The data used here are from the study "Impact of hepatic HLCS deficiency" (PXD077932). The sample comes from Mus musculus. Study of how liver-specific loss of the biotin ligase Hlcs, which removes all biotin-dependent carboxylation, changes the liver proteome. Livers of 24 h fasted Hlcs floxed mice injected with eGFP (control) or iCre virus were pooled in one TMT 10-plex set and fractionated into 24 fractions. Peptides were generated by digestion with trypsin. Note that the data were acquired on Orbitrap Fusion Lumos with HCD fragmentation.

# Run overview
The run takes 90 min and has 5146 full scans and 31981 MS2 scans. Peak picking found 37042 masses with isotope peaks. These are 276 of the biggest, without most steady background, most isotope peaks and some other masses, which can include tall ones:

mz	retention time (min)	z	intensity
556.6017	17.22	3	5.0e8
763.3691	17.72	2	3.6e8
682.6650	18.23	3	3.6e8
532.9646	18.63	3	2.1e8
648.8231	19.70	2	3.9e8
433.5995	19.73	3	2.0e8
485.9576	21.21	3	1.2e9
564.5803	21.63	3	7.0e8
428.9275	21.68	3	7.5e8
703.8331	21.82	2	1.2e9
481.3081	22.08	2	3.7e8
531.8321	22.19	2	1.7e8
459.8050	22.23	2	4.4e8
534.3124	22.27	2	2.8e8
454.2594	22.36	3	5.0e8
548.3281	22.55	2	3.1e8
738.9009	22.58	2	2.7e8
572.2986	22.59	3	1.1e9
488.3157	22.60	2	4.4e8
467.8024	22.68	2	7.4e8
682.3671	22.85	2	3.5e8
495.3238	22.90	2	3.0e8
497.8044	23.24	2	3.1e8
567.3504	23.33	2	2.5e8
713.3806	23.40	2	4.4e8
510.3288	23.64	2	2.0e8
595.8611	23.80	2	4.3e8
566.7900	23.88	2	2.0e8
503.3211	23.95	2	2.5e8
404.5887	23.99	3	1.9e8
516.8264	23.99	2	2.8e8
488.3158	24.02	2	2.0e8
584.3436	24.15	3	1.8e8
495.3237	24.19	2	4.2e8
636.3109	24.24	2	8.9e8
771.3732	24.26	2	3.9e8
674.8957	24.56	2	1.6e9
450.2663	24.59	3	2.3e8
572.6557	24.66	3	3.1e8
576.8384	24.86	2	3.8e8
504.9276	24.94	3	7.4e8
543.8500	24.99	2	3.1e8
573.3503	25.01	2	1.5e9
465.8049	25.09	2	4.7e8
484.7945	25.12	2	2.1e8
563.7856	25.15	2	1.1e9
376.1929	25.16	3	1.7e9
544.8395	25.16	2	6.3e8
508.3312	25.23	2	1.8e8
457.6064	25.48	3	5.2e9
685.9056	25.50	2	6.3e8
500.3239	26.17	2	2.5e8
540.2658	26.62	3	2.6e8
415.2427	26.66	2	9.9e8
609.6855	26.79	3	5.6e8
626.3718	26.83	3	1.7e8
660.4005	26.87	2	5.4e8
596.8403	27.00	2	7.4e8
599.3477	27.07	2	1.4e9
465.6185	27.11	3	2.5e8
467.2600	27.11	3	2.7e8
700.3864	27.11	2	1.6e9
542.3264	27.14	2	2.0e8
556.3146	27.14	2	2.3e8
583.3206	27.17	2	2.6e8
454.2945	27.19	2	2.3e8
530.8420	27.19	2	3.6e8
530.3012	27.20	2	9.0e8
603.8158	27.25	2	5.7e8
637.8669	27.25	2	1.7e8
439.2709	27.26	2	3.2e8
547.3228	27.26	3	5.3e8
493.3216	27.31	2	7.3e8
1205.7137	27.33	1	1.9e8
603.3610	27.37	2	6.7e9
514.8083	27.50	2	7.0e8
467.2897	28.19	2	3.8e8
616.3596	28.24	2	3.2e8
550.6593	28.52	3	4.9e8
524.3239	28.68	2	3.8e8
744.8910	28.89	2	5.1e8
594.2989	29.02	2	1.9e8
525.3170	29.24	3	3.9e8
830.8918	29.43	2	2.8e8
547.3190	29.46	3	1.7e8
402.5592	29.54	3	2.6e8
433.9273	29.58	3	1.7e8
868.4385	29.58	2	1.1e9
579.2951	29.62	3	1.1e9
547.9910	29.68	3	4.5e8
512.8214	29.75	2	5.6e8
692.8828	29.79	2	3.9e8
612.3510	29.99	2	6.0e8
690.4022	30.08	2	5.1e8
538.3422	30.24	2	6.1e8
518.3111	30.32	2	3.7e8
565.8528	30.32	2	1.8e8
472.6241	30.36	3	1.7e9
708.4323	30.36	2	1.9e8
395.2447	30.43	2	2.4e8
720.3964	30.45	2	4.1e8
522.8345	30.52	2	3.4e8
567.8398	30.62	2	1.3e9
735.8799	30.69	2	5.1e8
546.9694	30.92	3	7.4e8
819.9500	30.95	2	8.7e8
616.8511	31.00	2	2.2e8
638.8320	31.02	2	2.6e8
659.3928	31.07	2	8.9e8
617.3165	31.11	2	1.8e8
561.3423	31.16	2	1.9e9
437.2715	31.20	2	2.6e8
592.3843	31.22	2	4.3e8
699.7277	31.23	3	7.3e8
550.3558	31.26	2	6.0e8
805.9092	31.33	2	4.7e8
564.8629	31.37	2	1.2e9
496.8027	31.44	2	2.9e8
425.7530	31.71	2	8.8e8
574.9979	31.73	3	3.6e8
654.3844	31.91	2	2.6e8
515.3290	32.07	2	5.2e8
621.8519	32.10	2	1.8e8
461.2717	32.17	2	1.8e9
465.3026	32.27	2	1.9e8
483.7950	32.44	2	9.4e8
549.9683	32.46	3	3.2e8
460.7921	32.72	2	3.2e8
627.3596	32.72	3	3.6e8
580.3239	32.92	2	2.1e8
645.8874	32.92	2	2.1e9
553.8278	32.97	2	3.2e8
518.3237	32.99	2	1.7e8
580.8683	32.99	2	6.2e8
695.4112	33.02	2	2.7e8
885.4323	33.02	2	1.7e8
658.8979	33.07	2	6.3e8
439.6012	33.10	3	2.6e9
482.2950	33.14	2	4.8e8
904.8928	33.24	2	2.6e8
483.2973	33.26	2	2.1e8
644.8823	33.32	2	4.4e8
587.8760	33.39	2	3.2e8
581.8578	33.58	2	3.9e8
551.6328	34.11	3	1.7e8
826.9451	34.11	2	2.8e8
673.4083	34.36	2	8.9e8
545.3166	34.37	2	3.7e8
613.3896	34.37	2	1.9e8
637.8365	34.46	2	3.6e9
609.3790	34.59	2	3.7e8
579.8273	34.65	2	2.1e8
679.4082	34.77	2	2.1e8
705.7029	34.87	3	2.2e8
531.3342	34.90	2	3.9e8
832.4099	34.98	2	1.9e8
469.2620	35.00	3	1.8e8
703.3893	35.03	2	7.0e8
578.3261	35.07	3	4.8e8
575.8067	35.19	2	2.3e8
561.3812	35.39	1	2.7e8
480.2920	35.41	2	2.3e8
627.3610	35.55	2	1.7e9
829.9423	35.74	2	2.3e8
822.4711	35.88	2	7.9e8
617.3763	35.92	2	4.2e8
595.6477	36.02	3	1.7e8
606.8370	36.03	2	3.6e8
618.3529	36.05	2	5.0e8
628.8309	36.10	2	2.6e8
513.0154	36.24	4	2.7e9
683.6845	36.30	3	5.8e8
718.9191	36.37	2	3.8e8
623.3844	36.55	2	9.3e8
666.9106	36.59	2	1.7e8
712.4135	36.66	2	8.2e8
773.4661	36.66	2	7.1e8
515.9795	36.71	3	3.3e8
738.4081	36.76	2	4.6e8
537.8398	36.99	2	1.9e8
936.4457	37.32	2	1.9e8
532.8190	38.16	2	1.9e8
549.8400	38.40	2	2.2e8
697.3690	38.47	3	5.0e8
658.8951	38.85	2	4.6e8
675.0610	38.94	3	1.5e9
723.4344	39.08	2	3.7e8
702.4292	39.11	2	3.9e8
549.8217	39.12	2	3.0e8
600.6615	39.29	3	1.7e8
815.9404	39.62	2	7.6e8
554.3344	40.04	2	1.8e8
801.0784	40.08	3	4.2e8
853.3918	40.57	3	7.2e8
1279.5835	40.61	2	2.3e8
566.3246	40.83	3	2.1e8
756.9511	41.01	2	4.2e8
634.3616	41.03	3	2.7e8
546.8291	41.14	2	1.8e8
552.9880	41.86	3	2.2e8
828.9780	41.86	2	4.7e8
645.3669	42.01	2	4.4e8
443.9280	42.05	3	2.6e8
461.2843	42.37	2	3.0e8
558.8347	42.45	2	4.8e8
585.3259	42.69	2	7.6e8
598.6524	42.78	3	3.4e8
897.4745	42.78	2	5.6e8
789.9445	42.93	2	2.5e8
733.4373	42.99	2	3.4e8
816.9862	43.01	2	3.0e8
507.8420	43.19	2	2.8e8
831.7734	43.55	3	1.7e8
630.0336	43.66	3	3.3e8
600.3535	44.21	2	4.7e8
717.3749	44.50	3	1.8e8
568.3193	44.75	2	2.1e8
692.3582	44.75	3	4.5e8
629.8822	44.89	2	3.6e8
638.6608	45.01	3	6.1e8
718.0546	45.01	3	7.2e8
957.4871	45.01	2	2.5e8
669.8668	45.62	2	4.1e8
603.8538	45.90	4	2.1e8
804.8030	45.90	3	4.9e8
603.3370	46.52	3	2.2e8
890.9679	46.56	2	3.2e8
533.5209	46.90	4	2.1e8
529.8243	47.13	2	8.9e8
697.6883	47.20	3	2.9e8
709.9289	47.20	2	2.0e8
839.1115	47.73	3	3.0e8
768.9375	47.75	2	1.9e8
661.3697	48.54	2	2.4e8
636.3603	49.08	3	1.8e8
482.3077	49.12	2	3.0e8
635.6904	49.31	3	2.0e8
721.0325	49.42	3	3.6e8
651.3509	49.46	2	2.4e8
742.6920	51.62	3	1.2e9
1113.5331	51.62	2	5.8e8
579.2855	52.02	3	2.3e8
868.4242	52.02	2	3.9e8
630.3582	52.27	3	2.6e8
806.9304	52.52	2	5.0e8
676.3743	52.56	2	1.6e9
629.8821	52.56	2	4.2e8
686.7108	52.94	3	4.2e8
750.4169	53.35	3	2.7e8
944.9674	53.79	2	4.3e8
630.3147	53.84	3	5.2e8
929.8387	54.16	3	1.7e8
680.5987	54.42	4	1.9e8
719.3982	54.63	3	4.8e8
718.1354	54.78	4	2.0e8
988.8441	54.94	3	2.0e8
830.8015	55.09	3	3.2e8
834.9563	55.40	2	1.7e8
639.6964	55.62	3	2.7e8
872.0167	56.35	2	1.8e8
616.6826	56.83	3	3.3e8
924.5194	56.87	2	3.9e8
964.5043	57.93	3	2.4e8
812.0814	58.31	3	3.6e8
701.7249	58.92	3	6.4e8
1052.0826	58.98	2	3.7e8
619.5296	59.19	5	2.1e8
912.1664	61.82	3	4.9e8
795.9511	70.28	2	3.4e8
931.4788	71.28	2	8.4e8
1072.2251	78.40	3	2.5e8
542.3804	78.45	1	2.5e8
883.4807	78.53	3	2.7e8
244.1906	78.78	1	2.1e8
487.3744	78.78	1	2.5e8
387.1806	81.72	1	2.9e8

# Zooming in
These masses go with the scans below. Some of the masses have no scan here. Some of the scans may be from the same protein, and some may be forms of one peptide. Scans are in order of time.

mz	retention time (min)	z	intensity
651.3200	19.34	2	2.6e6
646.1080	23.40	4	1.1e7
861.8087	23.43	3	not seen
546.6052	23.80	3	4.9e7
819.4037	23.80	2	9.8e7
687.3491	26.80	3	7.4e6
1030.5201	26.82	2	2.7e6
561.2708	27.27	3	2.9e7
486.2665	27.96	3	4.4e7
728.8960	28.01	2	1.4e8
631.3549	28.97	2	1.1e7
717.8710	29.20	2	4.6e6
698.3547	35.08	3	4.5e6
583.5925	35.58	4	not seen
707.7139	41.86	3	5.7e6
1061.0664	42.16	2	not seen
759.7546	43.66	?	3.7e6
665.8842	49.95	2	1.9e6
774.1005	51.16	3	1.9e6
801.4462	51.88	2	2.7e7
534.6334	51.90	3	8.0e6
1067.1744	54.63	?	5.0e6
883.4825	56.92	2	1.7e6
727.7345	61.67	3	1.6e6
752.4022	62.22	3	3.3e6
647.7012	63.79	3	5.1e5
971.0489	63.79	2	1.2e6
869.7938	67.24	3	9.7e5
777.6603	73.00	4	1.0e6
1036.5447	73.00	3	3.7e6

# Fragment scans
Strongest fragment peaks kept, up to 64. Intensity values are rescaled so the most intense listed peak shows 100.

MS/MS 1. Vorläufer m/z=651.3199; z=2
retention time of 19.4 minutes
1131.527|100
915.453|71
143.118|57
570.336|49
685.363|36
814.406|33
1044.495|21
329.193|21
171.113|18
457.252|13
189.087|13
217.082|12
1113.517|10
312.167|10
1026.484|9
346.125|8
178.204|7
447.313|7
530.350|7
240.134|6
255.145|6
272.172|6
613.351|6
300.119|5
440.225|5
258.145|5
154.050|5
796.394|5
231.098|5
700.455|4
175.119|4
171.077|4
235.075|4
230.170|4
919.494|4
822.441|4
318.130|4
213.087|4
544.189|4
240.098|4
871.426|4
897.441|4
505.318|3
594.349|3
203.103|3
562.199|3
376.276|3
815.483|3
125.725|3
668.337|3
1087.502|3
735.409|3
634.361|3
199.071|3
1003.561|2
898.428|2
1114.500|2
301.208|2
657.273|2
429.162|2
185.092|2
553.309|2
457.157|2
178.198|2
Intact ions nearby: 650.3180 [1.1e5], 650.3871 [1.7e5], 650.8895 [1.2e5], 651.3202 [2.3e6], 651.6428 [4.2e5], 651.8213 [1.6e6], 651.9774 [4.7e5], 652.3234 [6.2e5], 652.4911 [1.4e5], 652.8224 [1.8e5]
Proposed peptide: no reliable match

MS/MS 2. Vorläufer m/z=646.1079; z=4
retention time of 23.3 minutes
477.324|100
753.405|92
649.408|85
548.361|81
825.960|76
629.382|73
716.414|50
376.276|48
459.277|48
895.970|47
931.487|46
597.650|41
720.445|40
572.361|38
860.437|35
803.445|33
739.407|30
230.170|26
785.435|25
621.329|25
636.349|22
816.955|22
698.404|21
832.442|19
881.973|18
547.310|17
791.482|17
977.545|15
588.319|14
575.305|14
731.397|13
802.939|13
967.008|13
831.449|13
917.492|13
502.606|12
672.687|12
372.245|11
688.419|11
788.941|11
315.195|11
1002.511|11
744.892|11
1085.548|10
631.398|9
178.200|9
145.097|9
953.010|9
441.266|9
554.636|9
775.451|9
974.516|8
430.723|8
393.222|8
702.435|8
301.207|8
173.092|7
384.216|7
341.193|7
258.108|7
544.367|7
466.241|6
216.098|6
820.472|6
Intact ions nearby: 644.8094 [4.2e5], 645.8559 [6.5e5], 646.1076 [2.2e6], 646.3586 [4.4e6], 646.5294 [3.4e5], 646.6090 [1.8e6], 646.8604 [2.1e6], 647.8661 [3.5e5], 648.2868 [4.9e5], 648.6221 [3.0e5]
Proposed peptide: (tmt)-AASLGSSQPSRPHVGEAATATK(tmt) [almost certain, 99%]
Source protein: Calpastatin (Cast, P51125)
What each peak is:
145.097 → internal AT-28
173.092 → internal AT
216.098 → internal SQ
230.170 → cleaved tag
258.108 → internal GEA
301.207 → b1
341.193 → internal PSR
372.245 → b2
376.276 → y1
441.266 → b3-18
459.277 → b3
477.324 → y2
502.606 → b13^3
544.367 → a4
548.361 → y3
554.636 → b15^3
572.361 → b4
575.305 → internal PSRPH
597.650 → b16^3
621.329 → b17^3
629.382 → b5
631.398 → y4-18
636.349 → b11^2
649.408 → y4
688.419 → a6
698.404 → b6-18
702.435 → y5-18
716.414 → b6
720.445 → y5
744.892 → b13-17^2
753.405 → b13^2
775.451 → a7
785.435 → b7-18
791.482 → y6
802.939 → b14^2
803.445 → b7
816.955 → y14-18^2
825.960 → y14^2
831.449 → b15^2
895.970 → b16^2
967.008 → b18^2
977.545 → y8

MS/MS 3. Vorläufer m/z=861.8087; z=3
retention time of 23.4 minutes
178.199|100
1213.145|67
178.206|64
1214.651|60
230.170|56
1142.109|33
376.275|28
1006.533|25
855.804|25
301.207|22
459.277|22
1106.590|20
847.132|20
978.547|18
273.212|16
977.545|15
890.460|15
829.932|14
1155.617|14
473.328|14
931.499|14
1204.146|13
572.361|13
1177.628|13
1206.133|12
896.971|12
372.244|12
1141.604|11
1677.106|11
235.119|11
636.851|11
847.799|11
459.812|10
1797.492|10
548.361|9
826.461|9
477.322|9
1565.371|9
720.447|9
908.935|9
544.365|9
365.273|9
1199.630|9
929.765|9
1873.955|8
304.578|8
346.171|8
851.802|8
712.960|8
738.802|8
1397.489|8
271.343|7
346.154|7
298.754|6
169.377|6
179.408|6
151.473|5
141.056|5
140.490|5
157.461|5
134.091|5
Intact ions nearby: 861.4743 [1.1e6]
Proposed peptide: (tmt)-AASLGSSQPSRPHVGEAATATK(tmt) with an M+2 precursor [highly likely, 90%]
Source protein: Calpastatin (Cast, P51125)
What each peak is:
230.170 → cleaved tag
273.212 → a1
301.207 → b1
372.244 → b2
376.275 → y1
459.277 → b3
477.322 → y2
544.365 → a4
548.361 → y3
572.361 → b4
720.447 → y5
931.499 → b8
977.545 → y8
978.547 → y8 isotope

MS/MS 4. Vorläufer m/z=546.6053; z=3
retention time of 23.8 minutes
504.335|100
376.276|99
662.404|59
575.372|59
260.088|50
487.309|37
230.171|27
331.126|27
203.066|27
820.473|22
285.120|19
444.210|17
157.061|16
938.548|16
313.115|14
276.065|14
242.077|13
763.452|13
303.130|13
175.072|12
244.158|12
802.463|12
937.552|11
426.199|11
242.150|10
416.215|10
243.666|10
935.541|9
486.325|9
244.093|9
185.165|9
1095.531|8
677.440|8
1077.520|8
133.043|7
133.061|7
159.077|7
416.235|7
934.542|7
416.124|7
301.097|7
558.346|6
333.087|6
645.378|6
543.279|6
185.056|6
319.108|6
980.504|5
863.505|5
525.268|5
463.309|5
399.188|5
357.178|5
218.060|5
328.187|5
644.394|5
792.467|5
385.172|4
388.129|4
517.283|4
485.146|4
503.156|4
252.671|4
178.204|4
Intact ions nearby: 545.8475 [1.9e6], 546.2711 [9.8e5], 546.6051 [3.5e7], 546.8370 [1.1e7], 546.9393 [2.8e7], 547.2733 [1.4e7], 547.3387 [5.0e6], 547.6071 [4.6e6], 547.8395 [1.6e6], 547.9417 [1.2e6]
Proposed peptide: SDGALVDC(cam)GTSAQK(tmt) [almost certain, 99%]
Source protein: Sepiapterin reductase (Spr, Q64105)
What each peak is:
133.043 → immonium C(cam)
159.077 → internal GT
175.072 → a2
185.056 → b2-18
203.066 → b2
218.060 → internal C(cam)G
230.171 → cleaved tag
242.077 → b3-18
242.150 → internal GAL
244.093 → internal DGA
244.158 → y2-17^2
252.671 → y2^2
260.088 → b3
276.065 → internal DC(cam)
301.097 → internal C(cam)GT-18
303.130 → a4
313.115 → b4-18
319.108 → internal C(cam)GT
328.187 → internal LVD
331.126 → b4
333.087 → internal DC(cam)G
357.178 → internal DGAL
376.276 → y1
416.215 → a5
426.199 → b5-18
444.210 → b5
486.325 → y2-18
487.309 → y2-17
504.335 → y2
525.268 → b6-18
543.279 → b6
558.346 → y3-17
575.372 → y3
644.394 → y4-18
645.378 → y4-17
662.404 → y4
763.452 → y5
802.463 → y6-18
820.473 → y6
980.504 → y7
1077.520 → y8-18
1095.531 → y8

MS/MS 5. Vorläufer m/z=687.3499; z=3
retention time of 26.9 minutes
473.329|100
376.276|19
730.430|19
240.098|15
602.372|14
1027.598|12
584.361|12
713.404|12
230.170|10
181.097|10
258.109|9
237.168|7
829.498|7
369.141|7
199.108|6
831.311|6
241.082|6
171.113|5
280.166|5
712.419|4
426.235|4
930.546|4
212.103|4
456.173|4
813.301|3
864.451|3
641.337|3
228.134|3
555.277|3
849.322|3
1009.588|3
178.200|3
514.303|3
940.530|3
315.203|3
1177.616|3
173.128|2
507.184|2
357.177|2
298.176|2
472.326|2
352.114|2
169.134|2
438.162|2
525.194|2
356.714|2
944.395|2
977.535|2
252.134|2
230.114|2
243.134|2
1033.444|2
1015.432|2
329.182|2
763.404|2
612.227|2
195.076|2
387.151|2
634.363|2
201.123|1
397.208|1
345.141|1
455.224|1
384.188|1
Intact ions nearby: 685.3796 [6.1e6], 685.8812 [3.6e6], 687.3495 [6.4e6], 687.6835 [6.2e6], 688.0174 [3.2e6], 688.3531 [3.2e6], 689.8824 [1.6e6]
Proposed peptide: EQESSSGGSLAPTVQEPK(tmt) [almost certain, 99%]
Source protein: Protein disulfide-isomerase TMX3 (Tmx3, Q8BXZ1)
What each peak is:
171.113 → internal PT-28
173.128 → internal SL-28
181.097 → internal PT-18
199.108 → internal PT
201.123 → internal SL
228.134 → internal VQ
230.114 → a2
230.170 → cleaved tag
237.168 → y2^2
240.098 → b2-18
241.082 → b2-17
258.109 → b2
280.166 → internal PTV-18
298.176 → internal PTV
329.182 → internal TVQ
345.141 → internal QES
356.714 → y4-18^2
357.177 → internal VQE
369.141 → b3-18
376.276 → y1
387.151 → b3
426.235 → internal PTVQ
456.173 → b4-18
473.329 → y2
514.303 → y7^2
555.277 → internal PTVQE
584.361 → y3-18
602.372 → y3
712.419 → y4-18
713.404 → y4-17
730.430 → y4
829.498 → y5
831.311 → b9-18
849.322 → b9
930.546 → y6
944.395 → b10-18
1009.588 → y7-18
1015.432 → b11-18
1027.598 → y7
1033.444 → b11

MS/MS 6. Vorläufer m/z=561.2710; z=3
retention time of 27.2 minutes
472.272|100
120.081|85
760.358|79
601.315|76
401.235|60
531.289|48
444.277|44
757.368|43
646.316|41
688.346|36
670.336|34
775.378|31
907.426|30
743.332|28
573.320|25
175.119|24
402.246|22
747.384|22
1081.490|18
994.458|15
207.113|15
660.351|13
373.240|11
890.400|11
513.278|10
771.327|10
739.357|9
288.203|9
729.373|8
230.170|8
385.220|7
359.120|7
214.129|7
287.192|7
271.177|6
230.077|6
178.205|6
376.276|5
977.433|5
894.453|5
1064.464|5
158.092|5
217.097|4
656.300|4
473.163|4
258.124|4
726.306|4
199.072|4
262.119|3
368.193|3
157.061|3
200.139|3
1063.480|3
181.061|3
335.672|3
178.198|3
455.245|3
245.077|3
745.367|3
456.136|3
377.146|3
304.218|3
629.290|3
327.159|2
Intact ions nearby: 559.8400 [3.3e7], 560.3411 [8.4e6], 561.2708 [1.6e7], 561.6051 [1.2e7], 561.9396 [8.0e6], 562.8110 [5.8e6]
Proposed peptide: (tmt)-GNAESSFNDENLR [almost certain, 99%]
Source protein: Cytochrome P450 2D10 (Cyp2d10, P24456)
What each peak is:
120.081 → immonium F
158.092 → y1-17
175.119 → y1
230.077 → internal ND
230.170 → cleaved tag
245.077 → internal DE
262.119 → internal FN
271.177 → y2-17
287.192 → b1
288.203 → y2
359.120 → internal NDE
373.240 → a2
377.146 → internal FND
385.220 → y3-17
401.235 → b2
402.246 → y3
444.277 → a3
455.245 → b3-17
472.272 → b3
473.163 → internal NDEN
513.278 → y4-18
531.289 → y4
573.320 → a4
601.315 → b4
629.290 → y5-17
646.316 → y5
660.351 → a5
670.336 → b5-18
688.346 → b5
743.332 → y6-17
747.384 → a6
757.368 → b6-18
760.358 → y6
775.378 → b6
890.400 → y7-17
907.426 → y7
977.433 → y8-17
994.458 → y8
1063.480 → y9-18
1064.464 → y9-17
1081.490 → y9

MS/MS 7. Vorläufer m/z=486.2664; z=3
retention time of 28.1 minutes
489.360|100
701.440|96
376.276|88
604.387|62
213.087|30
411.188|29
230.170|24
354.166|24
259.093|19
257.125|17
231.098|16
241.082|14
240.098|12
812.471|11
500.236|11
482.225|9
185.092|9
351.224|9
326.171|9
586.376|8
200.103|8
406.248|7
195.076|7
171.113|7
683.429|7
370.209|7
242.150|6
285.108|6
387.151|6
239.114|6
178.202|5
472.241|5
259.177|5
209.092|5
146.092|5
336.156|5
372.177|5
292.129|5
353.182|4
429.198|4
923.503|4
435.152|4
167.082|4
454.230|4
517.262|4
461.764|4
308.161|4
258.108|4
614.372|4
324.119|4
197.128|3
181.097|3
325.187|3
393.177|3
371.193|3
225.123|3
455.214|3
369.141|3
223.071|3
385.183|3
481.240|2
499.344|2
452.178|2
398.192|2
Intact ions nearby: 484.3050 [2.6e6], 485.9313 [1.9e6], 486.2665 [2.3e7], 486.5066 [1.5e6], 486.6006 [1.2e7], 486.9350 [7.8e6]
Proposed peptide: EELGAQQPDLK(tmt) [almost certain, 99%]
Source protein: Sepiapterin reductase (Spr, Q64105)
What each peak is:
171.113 → internal LG
185.092 → internal PD-28
200.103 → internal AQ
213.087 → internal PD
230.170 → cleaved tag
231.098 → a2
241.082 → b2-18
242.150 → internal LGA
257.125 → internal QQ
259.093 → b2
326.171 → internal PDL
351.224 → y4^2
354.166 → b3-18
370.209 → internal LGAQ
371.193 → internal ELGA
372.177 → b3
376.276 → y1
385.183 → internal GAQQ
406.248 → y5-18^2
411.188 → b4-18
429.198 → b4
454.230 → internal QPDL
472.241 → a5
482.225 → b5-18
489.360 → y2
500.236 → b5
586.376 → y3-18
604.387 → y3
683.429 → y4-18
701.440 → y4
812.471 → y5-17

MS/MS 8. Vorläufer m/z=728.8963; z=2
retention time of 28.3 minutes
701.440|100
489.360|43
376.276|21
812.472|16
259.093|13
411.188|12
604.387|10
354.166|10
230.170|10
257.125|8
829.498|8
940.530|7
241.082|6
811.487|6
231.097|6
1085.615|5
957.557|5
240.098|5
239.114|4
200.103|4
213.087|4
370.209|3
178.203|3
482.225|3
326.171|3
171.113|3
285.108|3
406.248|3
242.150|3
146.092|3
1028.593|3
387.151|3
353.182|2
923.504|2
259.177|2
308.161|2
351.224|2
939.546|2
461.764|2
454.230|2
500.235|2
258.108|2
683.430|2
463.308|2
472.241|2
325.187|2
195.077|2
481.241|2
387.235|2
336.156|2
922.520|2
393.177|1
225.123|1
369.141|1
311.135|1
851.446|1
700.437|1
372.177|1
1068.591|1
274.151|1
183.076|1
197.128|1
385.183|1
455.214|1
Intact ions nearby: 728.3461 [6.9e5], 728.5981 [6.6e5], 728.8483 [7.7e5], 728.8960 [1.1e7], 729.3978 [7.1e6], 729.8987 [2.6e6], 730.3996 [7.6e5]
Same neutral mass as scan 7, in a different charge state and at about the same time. The peaks in common include that scan's b2, b3, b5, y1, y2, y3 and y4.
Proposed peptide: EELGAQQPDLK(tmt) [almost certain, 99%]
Source protein: Sepiapterin reductase (Spr, Q64105)
What each peak is:
171.113 → internal LG
200.103 → internal AQ
213.087 → internal PD
230.170 → cleaved tag
231.097 → a2
241.082 → b2-18
242.150 → internal LGA
257.125 → internal QQ
259.093 → b2
326.171 → internal PDL
354.166 → b3-18
370.209 → internal LGAQ
372.177 → b3
376.276 → y1
385.183 → internal GAQQ
406.248 → y5-18^2
411.188 → b4-18
454.230 → internal QPDL
472.241 → a5
482.225 → b5-18
489.360 → y2
500.235 → b5
604.387 → y3
683.430 → y4-18
701.440 → y4
811.487 → y5-18
812.472 → y5-17
829.498 → y5
939.546 → y6-18
940.530 → y6-17
957.557 → y6
1028.593 → y7
1068.591 → y8-17
1085.615 → y8

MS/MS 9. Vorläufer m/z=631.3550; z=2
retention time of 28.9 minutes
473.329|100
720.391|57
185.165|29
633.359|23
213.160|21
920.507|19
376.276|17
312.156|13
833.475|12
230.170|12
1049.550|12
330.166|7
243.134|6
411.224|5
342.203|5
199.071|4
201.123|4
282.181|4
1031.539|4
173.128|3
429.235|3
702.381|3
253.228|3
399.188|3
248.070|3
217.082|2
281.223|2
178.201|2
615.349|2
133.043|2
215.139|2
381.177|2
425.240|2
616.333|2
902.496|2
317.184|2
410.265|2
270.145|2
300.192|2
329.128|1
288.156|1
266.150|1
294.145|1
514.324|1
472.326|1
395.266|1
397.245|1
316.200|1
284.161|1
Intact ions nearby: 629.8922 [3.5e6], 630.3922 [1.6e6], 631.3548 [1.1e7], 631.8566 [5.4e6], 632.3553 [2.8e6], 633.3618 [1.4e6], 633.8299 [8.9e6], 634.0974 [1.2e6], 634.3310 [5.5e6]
Proposed peptide: VLESLSC(cam)PK(tmt) [almost certain, 99%]
Source protein: GDH/6PGL endoplasmic bifunctional protein (H6pd, Q8CFX1)
What each peak is:
133.043 → immonium C(cam)
173.128 → internal SL-28
185.165 → a2
199.071 → internal ES-18
201.123 → internal SL
213.160 → b2
215.139 → internal LE-28
217.082 → internal ES
230.170 → cleaved tag
243.134 → internal LE
248.070 → internal SC(cam)
270.145 → internal SLS-18
288.156 → internal SLS
312.156 → internal LES-18
330.166 → internal LES
342.203 → b3
376.276 → y1
411.224 → b4-18
429.235 → b4
473.329 → y2
615.349 → y3-18
616.333 → y3-17
633.359 → y3
702.381 → y4-18
720.391 → y4
833.475 → y5
902.496 → y6-18
920.507 → y6
1031.539 → y7-18
1049.550 → y7

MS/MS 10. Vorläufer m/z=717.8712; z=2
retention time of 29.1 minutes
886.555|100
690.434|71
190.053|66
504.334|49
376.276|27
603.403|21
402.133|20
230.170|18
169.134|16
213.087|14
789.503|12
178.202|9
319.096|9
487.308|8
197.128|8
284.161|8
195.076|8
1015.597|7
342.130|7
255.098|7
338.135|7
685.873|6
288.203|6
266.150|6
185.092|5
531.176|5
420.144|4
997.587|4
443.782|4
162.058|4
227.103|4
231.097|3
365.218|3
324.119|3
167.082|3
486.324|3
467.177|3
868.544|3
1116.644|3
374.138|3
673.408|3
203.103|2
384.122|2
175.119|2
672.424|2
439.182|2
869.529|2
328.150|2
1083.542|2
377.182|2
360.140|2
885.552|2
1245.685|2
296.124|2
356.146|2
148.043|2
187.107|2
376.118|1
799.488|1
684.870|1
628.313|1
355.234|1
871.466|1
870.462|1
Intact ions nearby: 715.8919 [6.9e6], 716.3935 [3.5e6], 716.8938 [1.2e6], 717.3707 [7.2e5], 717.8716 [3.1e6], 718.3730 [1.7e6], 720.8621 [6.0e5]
Proposed peptide: (ac)-M(ox)ETEPVSVQK(tmt) [almost certain, 99%]
Source protein: Protein PML (Pml, Q60953)
What each peak is:
162.058 → a1
169.134 → internal PV-28
187.107 → internal VS
190.053 → b1
197.128 → internal PV
203.103 → internal ET-28
213.087 → internal ET-18
227.103 → internal EP
230.170 → cleaved tag
231.097 → internal ET
255.098 → b2-64
266.150 → internal PVS-18
284.161 → internal PVS
319.096 → b2
328.150 → internal TEP
342.130 → internal ETE-18
356.146 → b3-64
360.140 → internal ETE
376.276 → y1
402.133 → b3-18
420.144 → b3
443.782 → y6^2
486.324 → y2-18
487.308 → y2-17
504.334 → y2
531.176 → b4-18
603.403 → y3
672.424 → y4-18
673.408 → y4-17
685.873 → prec-64^2
690.434 → y4
789.503 → y5
868.544 → y6-18
869.529 → y6-17
886.555 → y6
997.587 → y7-18
1015.597 → y7
1116.644 → y8
1245.685 → y9

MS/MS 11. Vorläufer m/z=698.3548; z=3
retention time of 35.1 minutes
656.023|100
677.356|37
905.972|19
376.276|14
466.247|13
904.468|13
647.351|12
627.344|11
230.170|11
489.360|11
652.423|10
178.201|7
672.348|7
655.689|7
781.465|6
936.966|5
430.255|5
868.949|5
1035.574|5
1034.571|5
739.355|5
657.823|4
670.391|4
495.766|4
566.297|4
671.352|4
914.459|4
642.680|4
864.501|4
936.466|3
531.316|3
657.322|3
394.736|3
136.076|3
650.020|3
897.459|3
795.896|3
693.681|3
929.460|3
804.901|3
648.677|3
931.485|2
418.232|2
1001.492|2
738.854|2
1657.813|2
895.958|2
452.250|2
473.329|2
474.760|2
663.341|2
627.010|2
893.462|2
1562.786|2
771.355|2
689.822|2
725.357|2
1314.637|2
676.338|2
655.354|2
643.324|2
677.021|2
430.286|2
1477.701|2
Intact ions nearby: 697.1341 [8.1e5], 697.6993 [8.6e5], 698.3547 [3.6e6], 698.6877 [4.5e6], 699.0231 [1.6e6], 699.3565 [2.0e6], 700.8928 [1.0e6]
Proposed peptide: (tmt)-GMLREDSM(ox)M(ox)EYLK(tmt) [almost certain, 99%]
Source protein: Radixin (Rdx, P26043)
What each peak is:
136.076 → immonium Y
230.170 → cleaved tag
376.276 → y1
418.232 → b2
466.247 → b6^2
489.360 → y2
531.316 → b3
652.423 → y3
670.391 → b4-17
677.021 → prec-64^3
781.465 → y4
864.501 → y5-64
914.459 → b6-17
931.485 → b6
1001.492 → b7-17
1657.813 → y11-18

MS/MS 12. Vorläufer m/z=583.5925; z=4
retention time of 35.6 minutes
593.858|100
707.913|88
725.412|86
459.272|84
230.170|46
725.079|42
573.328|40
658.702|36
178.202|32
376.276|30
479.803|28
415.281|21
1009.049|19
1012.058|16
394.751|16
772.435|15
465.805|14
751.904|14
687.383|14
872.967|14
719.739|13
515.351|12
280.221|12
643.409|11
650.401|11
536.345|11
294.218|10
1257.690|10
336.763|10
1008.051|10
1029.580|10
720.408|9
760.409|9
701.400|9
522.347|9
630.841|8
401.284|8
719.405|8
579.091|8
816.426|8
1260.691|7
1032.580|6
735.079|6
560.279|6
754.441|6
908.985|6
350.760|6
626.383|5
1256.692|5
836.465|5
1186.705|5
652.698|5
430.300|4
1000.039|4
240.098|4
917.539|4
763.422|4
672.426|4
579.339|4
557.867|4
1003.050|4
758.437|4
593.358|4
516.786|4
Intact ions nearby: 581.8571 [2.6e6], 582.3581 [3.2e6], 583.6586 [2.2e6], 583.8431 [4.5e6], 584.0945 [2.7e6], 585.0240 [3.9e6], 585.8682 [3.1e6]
Proposed peptide: (tmt)-K(tmt)LEELDLDEQQRK(tmt) [almost certain, 99%]
Source protein: Dual specificity mitogen-activated protein kinase kinase 2 (Map2k2, Q63932)
What each peak is:
230.170 → cleaved tag
294.218 → b1^2
350.760 → b2^2
376.276 → y1
394.751 → y4^2
415.281 → b3^2
459.272 → y5^2
479.803 → b4^2
515.351 → y2-17
516.786 → y6^2
536.345 → b5^2
573.328 → y7^2
579.091 → prec-18^4
579.339 → prec-17^4
593.858 → b6^2
630.841 → y8^2
643.409 → y3-17
650.401 → b7^2
652.698 → b12^3
687.383 → y9^2
707.913 → b8^2
751.904 → y10^2
772.435 → b9^2
816.426 → y11^2
836.465 → b10^2
872.967 → y12^2
917.539 → y5
1186.705 → b6

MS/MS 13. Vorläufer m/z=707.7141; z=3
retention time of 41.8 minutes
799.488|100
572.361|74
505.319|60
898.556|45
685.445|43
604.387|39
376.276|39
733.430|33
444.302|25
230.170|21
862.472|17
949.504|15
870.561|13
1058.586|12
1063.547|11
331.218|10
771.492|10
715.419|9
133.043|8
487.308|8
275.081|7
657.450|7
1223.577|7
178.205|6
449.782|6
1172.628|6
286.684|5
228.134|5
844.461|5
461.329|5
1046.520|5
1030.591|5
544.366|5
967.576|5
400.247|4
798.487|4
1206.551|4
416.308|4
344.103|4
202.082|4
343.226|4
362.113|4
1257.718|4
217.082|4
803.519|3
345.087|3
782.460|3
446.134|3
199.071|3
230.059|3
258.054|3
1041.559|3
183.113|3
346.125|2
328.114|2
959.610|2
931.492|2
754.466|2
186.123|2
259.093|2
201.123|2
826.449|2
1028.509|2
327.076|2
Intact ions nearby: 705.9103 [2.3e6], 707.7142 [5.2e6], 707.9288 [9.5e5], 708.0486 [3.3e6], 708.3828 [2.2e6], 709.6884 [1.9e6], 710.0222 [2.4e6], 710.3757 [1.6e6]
Proposed peptide: (tmt)-TIQLNVC(cam)NSEEVEK(tmt) [almost certain, 99%]
Source protein: D-beta-hydroxybutyrate dehydrogenase, mitochondrial (Bdh1, Q80XN0)
What each peak is:
133.043 → immonium C(cam)
199.071 → internal SE-18
202.082 → internal NS
217.082 → internal SE
228.134 → internal LN
230.170 → cleaved tag
259.093 → internal EE
275.081 → internal C(cam)N
328.114 → internal SEE-18
331.218 → b1
344.103 → internal C(cam)NS-18
346.125 → internal SEE
362.113 → internal C(cam)NS
376.276 → y1
416.308 → a2
444.302 → b2
487.308 → y2-18
505.319 → y2
544.366 → a3
572.361 → b3
604.387 → y3
657.450 → a4
685.445 → b4
715.419 → y4-18
733.430 → y4
771.492 → a5
782.460 → b5-17
799.488 → b5
844.461 → y5-18
862.472 → y5
870.561 → a6
898.556 → b6
931.492 → y6-18
949.504 → y6
1030.591 → a7
1041.559 → b7-17
1046.520 → y7-17
1058.586 → b7
1063.547 → y7
1172.628 → b8
1206.551 → y8-17
1223.577 → y8

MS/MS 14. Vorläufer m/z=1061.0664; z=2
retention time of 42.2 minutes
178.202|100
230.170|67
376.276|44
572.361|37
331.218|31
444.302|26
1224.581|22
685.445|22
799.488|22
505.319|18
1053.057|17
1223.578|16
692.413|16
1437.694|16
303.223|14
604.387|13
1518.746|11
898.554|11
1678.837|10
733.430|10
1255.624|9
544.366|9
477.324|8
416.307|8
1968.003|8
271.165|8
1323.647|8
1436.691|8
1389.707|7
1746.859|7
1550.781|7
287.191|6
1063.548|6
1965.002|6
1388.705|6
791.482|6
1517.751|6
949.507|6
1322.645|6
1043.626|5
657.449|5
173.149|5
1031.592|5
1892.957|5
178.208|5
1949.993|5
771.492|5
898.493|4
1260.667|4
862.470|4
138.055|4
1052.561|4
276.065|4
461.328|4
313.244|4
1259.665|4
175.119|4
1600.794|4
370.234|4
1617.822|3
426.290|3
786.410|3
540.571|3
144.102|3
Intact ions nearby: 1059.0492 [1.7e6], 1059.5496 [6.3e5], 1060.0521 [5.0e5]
The same neutral mass as scan 13, at another charge and at about the same time. Shared peaks include scan 13's y1, y2, y3, y4, y5, y6, y7 and y8.
Proposed peptide: (tmt)-TIQLNVC(cam)NSEEVEK(tmt) [almost certain, 99%]
Source protein: D-beta-hydroxybutyrate dehydrogenase, mitochondrial (Bdh1, Q80XN0)
What each peak is:
230.170 → cleaved tag
303.223 → a1
331.218 → b1
376.276 → y1
416.307 → a2
426.290 → b2-18
444.302 → b2
505.319 → y2
544.366 → a3
572.361 → b3
604.387 → y3
657.449 → a4
685.445 → b4
733.430 → y4
771.492 → a5
799.488 → b5
862.470 → y5
898.554 → b6
949.507 → y6
1052.561 → prec-17^2
1063.548 → y7
1223.578 → y8
1224.581 → y8 isotope
1259.665 → b9
1260.667 → b9 isotope
1322.645 → y9
1323.647 → y9 isotope
1388.705 → b10
1389.707 → b10 isotope
1436.691 → y10
1517.751 → b11

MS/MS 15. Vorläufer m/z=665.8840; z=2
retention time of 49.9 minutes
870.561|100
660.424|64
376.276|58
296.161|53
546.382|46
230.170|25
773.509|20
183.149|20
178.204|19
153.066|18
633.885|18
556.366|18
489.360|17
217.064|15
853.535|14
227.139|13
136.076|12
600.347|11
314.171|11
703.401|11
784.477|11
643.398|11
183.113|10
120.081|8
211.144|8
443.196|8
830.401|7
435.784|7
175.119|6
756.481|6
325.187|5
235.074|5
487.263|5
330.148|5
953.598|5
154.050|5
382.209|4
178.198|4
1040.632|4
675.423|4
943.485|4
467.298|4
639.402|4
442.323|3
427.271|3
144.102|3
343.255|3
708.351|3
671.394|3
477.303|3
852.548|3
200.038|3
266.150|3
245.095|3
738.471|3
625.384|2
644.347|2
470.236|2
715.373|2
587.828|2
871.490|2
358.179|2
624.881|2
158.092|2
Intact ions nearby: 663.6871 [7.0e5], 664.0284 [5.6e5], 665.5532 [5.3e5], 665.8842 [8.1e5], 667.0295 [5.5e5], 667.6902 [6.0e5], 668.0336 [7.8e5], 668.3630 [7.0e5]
Proposed peptide: (ac)-ALSM(ox)PLNGLK(tmt) [almost certain, 99%]
Source protein: Chloride intracellular channel protein 4 (Clic4, Q9QYB1)
What each peak is:
183.149 → internal PL-28
211.144 → internal PL
217.064 → internal SM(ox)-18
227.139 → b2
230.170 → cleaved tag
235.074 → internal SM(ox)
245.095 → internal M(ox)P
296.161 → b3-18
314.171 → b3
325.187 → internal PLN
358.179 → internal M(ox)PL
376.276 → y1
382.209 → internal PLNG
427.271 → y6-17^2
435.784 → y6^2
443.196 → b4-18
489.360 → y2
546.382 → y3
633.885 → prec-64^2
643.398 → y4-17
660.424 → y4
756.481 → y5-17
773.509 → y5
853.535 → y6-17
870.561 → y6
953.598 → y7-64
1040.632 → y8-64

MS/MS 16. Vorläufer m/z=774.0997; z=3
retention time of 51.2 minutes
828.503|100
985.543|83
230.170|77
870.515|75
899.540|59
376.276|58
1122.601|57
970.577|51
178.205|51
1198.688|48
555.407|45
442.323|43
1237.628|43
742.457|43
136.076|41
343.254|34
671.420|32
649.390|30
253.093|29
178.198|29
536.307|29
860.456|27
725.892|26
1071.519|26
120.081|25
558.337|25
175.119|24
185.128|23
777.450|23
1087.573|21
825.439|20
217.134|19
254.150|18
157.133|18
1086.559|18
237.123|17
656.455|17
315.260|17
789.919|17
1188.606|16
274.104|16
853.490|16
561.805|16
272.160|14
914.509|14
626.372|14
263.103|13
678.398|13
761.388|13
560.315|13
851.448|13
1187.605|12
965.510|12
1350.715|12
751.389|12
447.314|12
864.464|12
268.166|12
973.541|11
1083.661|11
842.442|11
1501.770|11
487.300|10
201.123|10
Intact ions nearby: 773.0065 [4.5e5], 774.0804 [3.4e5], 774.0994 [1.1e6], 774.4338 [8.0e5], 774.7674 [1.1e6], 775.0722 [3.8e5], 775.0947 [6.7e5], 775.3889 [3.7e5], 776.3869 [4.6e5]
Proposed peptide: (tmt)-IVITGDAALDHDQALAQAIR [almost certain, 99%]
Source protein: Band 4.1-like protein 2 (Epb41l2, O70318)
What each peak is:
157.133 → internal AL-28
175.119 → y1
185.128 → internal AL
230.170 → cleaved tag
253.093 → internal DH
254.150 → internal ITG-18
272.160 → internal ITG
274.104 → internal TGD
315.260 → a1
343.254 → b1
442.323 → b2
487.300 → y4
555.407 → b3
558.337 → y5
561.805 → y10^2
656.455 → b4
671.420 → y6
725.892 → b12^2
742.457 → y7
789.919 → b13^2
825.439 → b14^2
828.503 → b6
853.490 → y8-17
870.515 → y8
899.540 → b7
970.577 → b8
985.543 → y9
1083.661 → b9
1122.601 → y10
1198.688 → b10
1237.628 → y11
1350.715 → y12
Likely interfering peptide: (tmt)-EIDSSVLNVAVTGETGSGK(tmt), charge 3, m/z 774.43; its peaks: y1 376.276, y5 678.398, b5 761.388, b6 860.456, y7 864.464, y8 965.510, b7 973.541

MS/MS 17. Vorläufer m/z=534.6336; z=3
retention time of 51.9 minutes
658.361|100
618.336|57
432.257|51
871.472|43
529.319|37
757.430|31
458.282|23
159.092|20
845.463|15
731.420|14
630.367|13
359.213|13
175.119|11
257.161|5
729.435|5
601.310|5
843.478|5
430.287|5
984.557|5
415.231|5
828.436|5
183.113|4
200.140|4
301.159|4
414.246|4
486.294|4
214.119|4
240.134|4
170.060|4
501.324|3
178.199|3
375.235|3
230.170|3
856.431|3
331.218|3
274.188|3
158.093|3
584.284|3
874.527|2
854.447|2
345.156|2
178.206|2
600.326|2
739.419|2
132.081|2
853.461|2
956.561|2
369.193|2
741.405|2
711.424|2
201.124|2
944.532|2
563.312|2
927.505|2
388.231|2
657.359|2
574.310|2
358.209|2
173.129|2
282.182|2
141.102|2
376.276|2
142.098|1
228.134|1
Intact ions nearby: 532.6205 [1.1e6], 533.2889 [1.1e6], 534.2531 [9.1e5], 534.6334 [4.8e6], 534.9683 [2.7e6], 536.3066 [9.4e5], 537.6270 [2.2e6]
Proposed peptide: (tmt)-EVAEVNLWGTVR [almost certain, 99%]
Source protein: D-beta-hydroxybutyrate dehydrogenase, mitochondrial (Bdh1, Q80XN0)
What each peak is:
158.093 → y1-17
159.092 → immonium W
173.129 → internal TV-28
175.119 → y1
183.113 → internal TV-18
200.140 → internal NL-28
201.124 → internal TV
214.119 → internal VN
228.134 → internal NL
230.170 → cleaved tag
257.161 → y2-17
274.188 → y2
301.159 → y5-17^2
331.218 → a1
345.156 → internal WGT
358.209 → y3-17
359.213 → b1
375.235 → y3
414.246 → y4-18
415.231 → y4-17
430.287 → a2
432.257 → y4
458.282 → b2
501.324 → a3
529.319 → b3
600.326 → y5-18
601.310 → y5-17
618.336 → y5
630.367 → a4
658.361 → b4
729.435 → a5
731.420 → y6
739.419 → b5-18
757.430 → b5
828.436 → y7-17
843.478 → a6
845.463 → y7
853.461 → b6-18
854.447 → b6-17
871.472 → b6
927.505 → y8-17
944.532 → y8
956.561 → a7
984.557 → b7

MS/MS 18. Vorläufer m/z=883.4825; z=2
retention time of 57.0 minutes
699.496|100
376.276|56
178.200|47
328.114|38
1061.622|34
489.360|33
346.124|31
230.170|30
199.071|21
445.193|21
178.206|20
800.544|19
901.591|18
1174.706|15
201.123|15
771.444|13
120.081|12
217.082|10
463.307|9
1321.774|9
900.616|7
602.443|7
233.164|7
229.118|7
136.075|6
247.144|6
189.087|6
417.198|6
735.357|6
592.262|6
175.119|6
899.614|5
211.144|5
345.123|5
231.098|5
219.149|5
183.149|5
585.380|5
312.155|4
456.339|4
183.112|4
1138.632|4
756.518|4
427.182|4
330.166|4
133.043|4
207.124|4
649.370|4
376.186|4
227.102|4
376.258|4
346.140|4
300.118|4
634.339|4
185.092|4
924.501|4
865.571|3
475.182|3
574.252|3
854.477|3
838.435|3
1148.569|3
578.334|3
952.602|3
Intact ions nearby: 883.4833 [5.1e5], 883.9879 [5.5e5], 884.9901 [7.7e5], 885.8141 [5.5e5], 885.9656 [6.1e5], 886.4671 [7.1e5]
Proposed peptide: DTEVFIC(cam)TTPLLK(tmt) [almost certain, 99%]
Source protein: 5'(3')-deoxyribonucleotidase, cytosolic type (Nt5c, Q9JM14)
What each peak is:
120.081 → immonium F
133.043 → immonium C(cam)
183.149 → internal PL-28
189.087 → a2
199.071 → b2-18
201.123 → internal EV-28
211.144 → internal PL
217.082 → b2
219.149 → internal VF-28
229.118 → internal EV
230.170 → cleaved tag
231.098 → internal TE
247.144 → internal VF
312.155 → internal TEV-18
328.114 → b3-18
330.166 → internal TEV
346.124 → b3
376.186 → internal EVF
376.276 → y1
417.198 → a4
427.182 → b4-18
445.193 → b4
489.360 → y2
574.252 → b5-18
592.262 → b5
602.443 → y3
699.496 → y4
800.544 → y5
901.591 → y6
1061.622 → y7
1174.706 → y8
1321.774 → y9

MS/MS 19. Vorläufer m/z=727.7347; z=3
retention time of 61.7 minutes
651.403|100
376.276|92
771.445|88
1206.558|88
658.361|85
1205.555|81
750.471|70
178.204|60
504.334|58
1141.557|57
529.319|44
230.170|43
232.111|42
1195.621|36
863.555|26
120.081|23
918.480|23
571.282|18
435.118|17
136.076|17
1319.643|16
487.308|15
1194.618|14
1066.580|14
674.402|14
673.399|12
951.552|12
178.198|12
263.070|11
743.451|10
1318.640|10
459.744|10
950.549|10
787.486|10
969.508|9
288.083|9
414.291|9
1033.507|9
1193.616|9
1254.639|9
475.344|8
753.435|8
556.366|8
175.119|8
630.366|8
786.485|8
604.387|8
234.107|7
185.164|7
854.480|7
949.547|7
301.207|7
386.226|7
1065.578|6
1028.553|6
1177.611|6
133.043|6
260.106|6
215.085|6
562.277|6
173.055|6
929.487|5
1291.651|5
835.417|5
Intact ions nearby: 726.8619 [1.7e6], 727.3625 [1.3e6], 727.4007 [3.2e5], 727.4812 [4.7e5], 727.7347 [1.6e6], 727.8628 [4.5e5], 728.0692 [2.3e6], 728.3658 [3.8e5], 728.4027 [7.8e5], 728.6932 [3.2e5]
Proposed peptide: (tmt)-ALDELM(ox)DGDIIVFQK(tmt) [almost certain, 99%]
Source protein: Ubiquitin carboxyl-terminal hydrolase 7 (Usp7, Q6A4J8)
What each peak is:
120.081 → immonium F
173.055 → internal DG
230.170 → cleaved tag
263.070 → internal M(ox)D
288.083 → internal DGD
301.207 → b1
376.276 → y1
414.291 → b2
435.118 → internal M(ox)DGD
487.308 → y2-17
504.334 → y2
529.319 → b3
630.366 → a4
651.403 → y3
658.361 → b4
743.451 → a5
750.471 → y4
753.435 → b5-18
771.445 → b5
854.480 → b6-64
863.555 → y5
918.480 → b6
969.508 → b7-64
1033.507 → b7
1141.557 → b9-64
1205.555 → b9
1206.558 → b9 isotope
1254.639 → b10-64
1318.640 → b10
1319.643 → b10 isotope

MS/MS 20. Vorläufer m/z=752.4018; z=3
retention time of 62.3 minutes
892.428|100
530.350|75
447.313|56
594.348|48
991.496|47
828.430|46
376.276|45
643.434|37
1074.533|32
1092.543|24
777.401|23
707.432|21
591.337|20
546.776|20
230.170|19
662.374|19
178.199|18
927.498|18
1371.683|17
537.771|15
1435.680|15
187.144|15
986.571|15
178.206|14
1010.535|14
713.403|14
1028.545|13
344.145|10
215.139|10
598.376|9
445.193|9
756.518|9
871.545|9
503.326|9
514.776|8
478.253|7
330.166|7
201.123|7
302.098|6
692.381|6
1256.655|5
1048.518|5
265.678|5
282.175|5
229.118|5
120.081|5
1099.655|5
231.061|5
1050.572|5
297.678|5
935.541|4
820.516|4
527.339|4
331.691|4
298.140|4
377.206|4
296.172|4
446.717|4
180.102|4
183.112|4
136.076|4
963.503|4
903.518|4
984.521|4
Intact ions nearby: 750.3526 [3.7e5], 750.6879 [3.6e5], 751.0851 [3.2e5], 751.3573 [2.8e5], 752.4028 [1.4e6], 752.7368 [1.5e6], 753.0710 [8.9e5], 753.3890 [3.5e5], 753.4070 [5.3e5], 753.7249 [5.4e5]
Proposed peptide: (tmt)-M(ox)TLADDVTLDDLIM(ox)AK(tmt) [almost certain, 99%]
Source protein: 26S proteasome regulatory subunit 4 (Psmc1, P62192)
What each peak is:
183.112 → internal VT-18
187.144 → internal TL-28
201.123 → internal VT
215.139 → internal TL
229.118 → internal LD
230.170 → cleaved tag
231.061 → internal DD
265.678 → y3-64^2
297.678 → y3^2
302.098 → internal ADD
330.166 → internal TLD
344.145 → internal LDD
376.276 → y1
377.206 → b1
445.193 → internal TLDD
447.313 → y2
478.253 → b2
527.339 → b3-64
530.350 → y3-64
591.337 → b3
594.348 → y3
598.376 → b4-64
643.434 → y4-64
662.374 → b4
707.432 → y4
713.403 → b5-64
756.518 → y5-64
777.401 → b5
820.516 → y5
828.430 → b6-64
871.545 → y6-64
892.428 → b6
927.498 → b7-64
935.541 → y6
963.503 → a7
986.571 → y7-64
991.496 → b7
1028.545 → b8-64
1050.572 → y7
1074.533 → b8-18
1092.543 → b8
1099.655 → y8-64
1256.655 → b10-64
1371.683 → b11-64
1435.680 → b11

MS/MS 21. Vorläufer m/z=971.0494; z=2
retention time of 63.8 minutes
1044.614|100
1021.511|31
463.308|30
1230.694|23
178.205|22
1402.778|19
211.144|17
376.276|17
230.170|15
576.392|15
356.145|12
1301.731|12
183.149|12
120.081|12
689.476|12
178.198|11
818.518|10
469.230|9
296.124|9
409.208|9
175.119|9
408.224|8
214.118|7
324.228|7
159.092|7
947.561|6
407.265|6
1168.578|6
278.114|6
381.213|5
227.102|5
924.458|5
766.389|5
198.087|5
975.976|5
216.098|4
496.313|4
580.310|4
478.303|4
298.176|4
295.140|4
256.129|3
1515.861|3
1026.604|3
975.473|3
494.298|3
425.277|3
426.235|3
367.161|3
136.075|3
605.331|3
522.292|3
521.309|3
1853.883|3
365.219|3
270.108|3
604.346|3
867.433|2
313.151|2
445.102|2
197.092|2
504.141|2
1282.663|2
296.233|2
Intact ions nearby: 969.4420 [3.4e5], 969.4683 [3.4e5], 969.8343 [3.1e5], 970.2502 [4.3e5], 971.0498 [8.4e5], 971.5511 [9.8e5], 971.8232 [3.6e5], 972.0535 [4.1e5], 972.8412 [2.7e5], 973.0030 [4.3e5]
Proposed peptide: QSPLITAWPEELISK(tmt) [almost certain, 99%]
Source protein: GDH/6PGL endoplasmic bifunctional protein (H6pd, Q8CFX1)
What each peak is:
159.092 → immonium W
183.149 → internal PL-28
198.087 → b2-18
211.144 → internal PL
216.098 → b2
227.102 → internal PE
230.170 → cleaved tag
295.140 → b3-18
296.124 → b3-17
298.176 → internal SPL
313.151 → b3
324.228 → internal PLI
356.145 → internal PEE
376.276 → y1
408.224 → b4-18
409.208 → b4-17
425.277 → internal PLIT
426.235 → b4
463.308 → y2
469.230 → internal PEEL
496.313 → internal PLITA
521.309 → b5-18
522.292 → b5-17
576.392 → y3
689.476 → y4
818.518 → y5
947.561 → y6
1026.604 → y7-18
1044.614 → y7
1230.694 → y8
1301.731 → y9
1402.778 → y10
1515.861 → y11

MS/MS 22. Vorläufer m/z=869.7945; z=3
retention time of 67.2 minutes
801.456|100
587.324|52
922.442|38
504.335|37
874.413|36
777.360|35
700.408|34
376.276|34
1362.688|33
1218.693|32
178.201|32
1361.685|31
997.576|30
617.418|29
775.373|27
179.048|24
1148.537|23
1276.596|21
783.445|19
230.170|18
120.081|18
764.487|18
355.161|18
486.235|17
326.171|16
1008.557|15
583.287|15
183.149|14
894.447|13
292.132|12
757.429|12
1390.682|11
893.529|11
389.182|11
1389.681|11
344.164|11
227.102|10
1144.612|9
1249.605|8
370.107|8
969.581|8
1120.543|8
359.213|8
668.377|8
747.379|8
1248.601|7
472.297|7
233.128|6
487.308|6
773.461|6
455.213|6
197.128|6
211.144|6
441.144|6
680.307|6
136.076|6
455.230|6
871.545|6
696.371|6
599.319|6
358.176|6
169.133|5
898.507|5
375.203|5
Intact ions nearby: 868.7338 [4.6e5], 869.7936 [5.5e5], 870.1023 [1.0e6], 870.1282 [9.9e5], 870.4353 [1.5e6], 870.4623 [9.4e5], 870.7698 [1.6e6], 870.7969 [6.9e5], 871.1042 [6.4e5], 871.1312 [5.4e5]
Proposed peptide: INDRFEFPEQLPLDEFLQK(tmt) [almost certain, 99%]
Source protein: Ubiquitin carboxyl-terminal hydrolase 7 (Usp7, Q6A4J8)
What each peak is:
120.081 → immonium F
230.170 → cleaved tag
326.171 → internal PLD
355.161 → internal PEQ
376.276 → y1
455.213 → internal PLDE
487.308 → y2-17
504.335 → y2
617.418 → y3
747.379 → a6
764.487 → y4
775.373 → b6
893.529 → y5
894.447 → a7
922.442 → b7
1008.557 → y6
1120.543 → a9
1148.537 → b9
1218.693 → y8
1248.601 → a10
1249.605 → a10 isotope
1276.596 → b10
1361.685 → a11
1362.688 → a11 isotope
1389.681 → b11
1390.682 → b11 isotope

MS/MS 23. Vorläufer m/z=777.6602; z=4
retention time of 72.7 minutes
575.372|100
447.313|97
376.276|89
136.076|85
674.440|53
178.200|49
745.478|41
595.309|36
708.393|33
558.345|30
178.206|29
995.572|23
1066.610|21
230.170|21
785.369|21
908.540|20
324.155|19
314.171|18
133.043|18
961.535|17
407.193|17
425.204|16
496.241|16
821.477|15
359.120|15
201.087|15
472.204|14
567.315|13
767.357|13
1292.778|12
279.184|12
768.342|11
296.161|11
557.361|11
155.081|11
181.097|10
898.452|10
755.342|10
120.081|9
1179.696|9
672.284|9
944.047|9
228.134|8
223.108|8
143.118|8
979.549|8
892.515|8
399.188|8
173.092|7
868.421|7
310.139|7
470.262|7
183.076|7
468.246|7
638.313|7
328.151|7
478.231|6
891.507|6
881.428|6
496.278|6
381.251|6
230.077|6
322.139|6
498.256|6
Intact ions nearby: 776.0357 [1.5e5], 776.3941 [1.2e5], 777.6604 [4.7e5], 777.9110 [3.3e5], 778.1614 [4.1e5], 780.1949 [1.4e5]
Proposed peptide: EAILNDEIYC(cam)PPETAVLLASYAVQAK(tmt) [almost certain, 99%]
Source protein: Radixin (Rdx, P26043)
What each peak is:
133.043 → immonium C(cam)
136.076 → immonium Y
173.092 → a2
183.076 → b2-18
201.087 → b2
228.134 → internal LN
230.077 → internal ND
230.170 → cleaved tag
296.161 → b3-18
310.139 → internal PET-18
314.171 → b3
322.139 → internal ASY
324.155 → internal PPE
328.151 → internal PET
359.120 → internal NDE
376.276 → y1
399.188 → internal PETA
425.204 → internal PPET
447.313 → y2
472.204 → internal LNDE
496.241 → internal PPETA
498.256 → internal PETAV
557.361 → y3-18
558.345 → y3-17
575.372 → y3
595.309 → internal PPETAV
638.313 → b6-18
674.440 → y4
745.478 → y5
767.357 → b7-18
768.342 → b7-17
785.369 → b7
881.428 → b8-17
891.507 → y6-17
898.452 → b8
908.540 → y6
944.047 → y16^2
995.572 → y7
1066.610 → y8
1179.696 → y9
1292.778 → y10

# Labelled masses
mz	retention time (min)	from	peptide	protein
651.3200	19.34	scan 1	unassigned	-
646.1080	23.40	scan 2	(tmt)-AASLGSSQPSRPHVGEAATATK(tmt)	Cast
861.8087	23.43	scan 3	(tmt)-AASLGSSQPSRPHVGEAATATK(tmt) with an M+2 precursor	Cast
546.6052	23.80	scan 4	SDGALVDC(cam)GTSAQK(tmt)	Spr
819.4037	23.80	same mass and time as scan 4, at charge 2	SDGALVDC(cam)GTSAQK(tmt)	Spr
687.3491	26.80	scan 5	EQESSSGGSLAPTVQEPK(tmt)	Tmx3
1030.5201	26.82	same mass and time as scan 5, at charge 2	EQESSSGGSLAPTVQEPK(tmt)	Tmx3
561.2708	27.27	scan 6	(tmt)-GNAESSFNDENLR	Cyp2d10
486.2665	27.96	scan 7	EELGAQQPDLK(tmt)	Spr
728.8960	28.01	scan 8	EELGAQQPDLK(tmt)	Spr
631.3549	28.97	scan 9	VLESLSC(cam)PK(tmt)	H6pd
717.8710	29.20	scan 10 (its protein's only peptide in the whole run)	(ac)-M(ox)ETEPVSVQK(tmt)	Pml (rests on one peptide)
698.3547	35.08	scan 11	(tmt)-GMLREDSM(ox)M(ox)EYLK(tmt)	Rdx
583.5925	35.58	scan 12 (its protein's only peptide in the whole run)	(tmt)-K(tmt)LEELDLDEQQRK(tmt)	Map2k2 (rests on one peptide)
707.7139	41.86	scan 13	(tmt)-TIQLNVC(cam)NSEEVEK(tmt)	Bdh1
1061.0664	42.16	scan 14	(tmt)-TIQLNVC(cam)NSEEVEK(tmt)	Bdh1
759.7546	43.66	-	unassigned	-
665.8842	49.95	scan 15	(ac)-ALSM(ox)PLNGLK(tmt)	Clic4
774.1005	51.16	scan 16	(tmt)-IVITGDAALDHDQALAQAIR	Epb41l2
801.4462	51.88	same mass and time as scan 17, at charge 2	(tmt)-EVAEVNLWGTVR	Bdh1
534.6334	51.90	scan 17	(tmt)-EVAEVNLWGTVR	Bdh1
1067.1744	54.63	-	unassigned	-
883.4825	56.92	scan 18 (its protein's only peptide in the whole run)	DTEVFIC(cam)TTPLLK(tmt)	Nt5c (rests on one peptide)
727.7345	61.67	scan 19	(tmt)-ALDELM(ox)DGDIIVFQK(tmt)	Usp7
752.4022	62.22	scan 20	(tmt)-M(ox)TLADDVTLDDLIM(ox)AK(tmt)	Psmc1
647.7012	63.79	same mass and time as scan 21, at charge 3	QSPLITAWPEELISK(tmt)	H6pd
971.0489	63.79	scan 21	QSPLITAWPEELISK(tmt)	H6pd
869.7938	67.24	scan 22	INDRFEFPEQLPLDEFLQK(tmt)	Usp7
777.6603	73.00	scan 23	EAILNDEIYC(cam)PPETAVLLASYAVQAK(tmt)	Rdx
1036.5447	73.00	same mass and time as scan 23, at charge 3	EAILNDEIYC(cam)PPETAVLLASYAVQAK(tmt)	Rdx

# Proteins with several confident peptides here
- Scans 4, 7 and 8: 2 peptides of Sepiapterin reductase (Spr, Q64105). These scans cover residues 53-63 and 228-241 of its 261 residues.
- Scans 9 and 21: 2 peptides of GDH/6PGL endoplasmic bifunctional protein (H6pd, Q8CFX1). These scans cover residues 77-85 and 550-564 of its 789 residues.
- Scans 11 and 23: 2 peptides of Radixin (Rdx, P26043). These scans cover residues 108-133 and 181-193 of its 583 residues.
- Scans 13, 14 and 17: 2 peptides of D-beta-hydroxybutyrate dehydrogenase, mitochondrial (Bdh1, Q80XN0). These scans cover residues 109-122 and 163-174 of its 343 residues.
- Scans 19 and 22: 2 peptides of Ubiquitin carboxyl-terminal hydrolase 7 (Usp7, Q6A4J8). These scans cover residues 422-440 and 757-771 of its 1103 residues.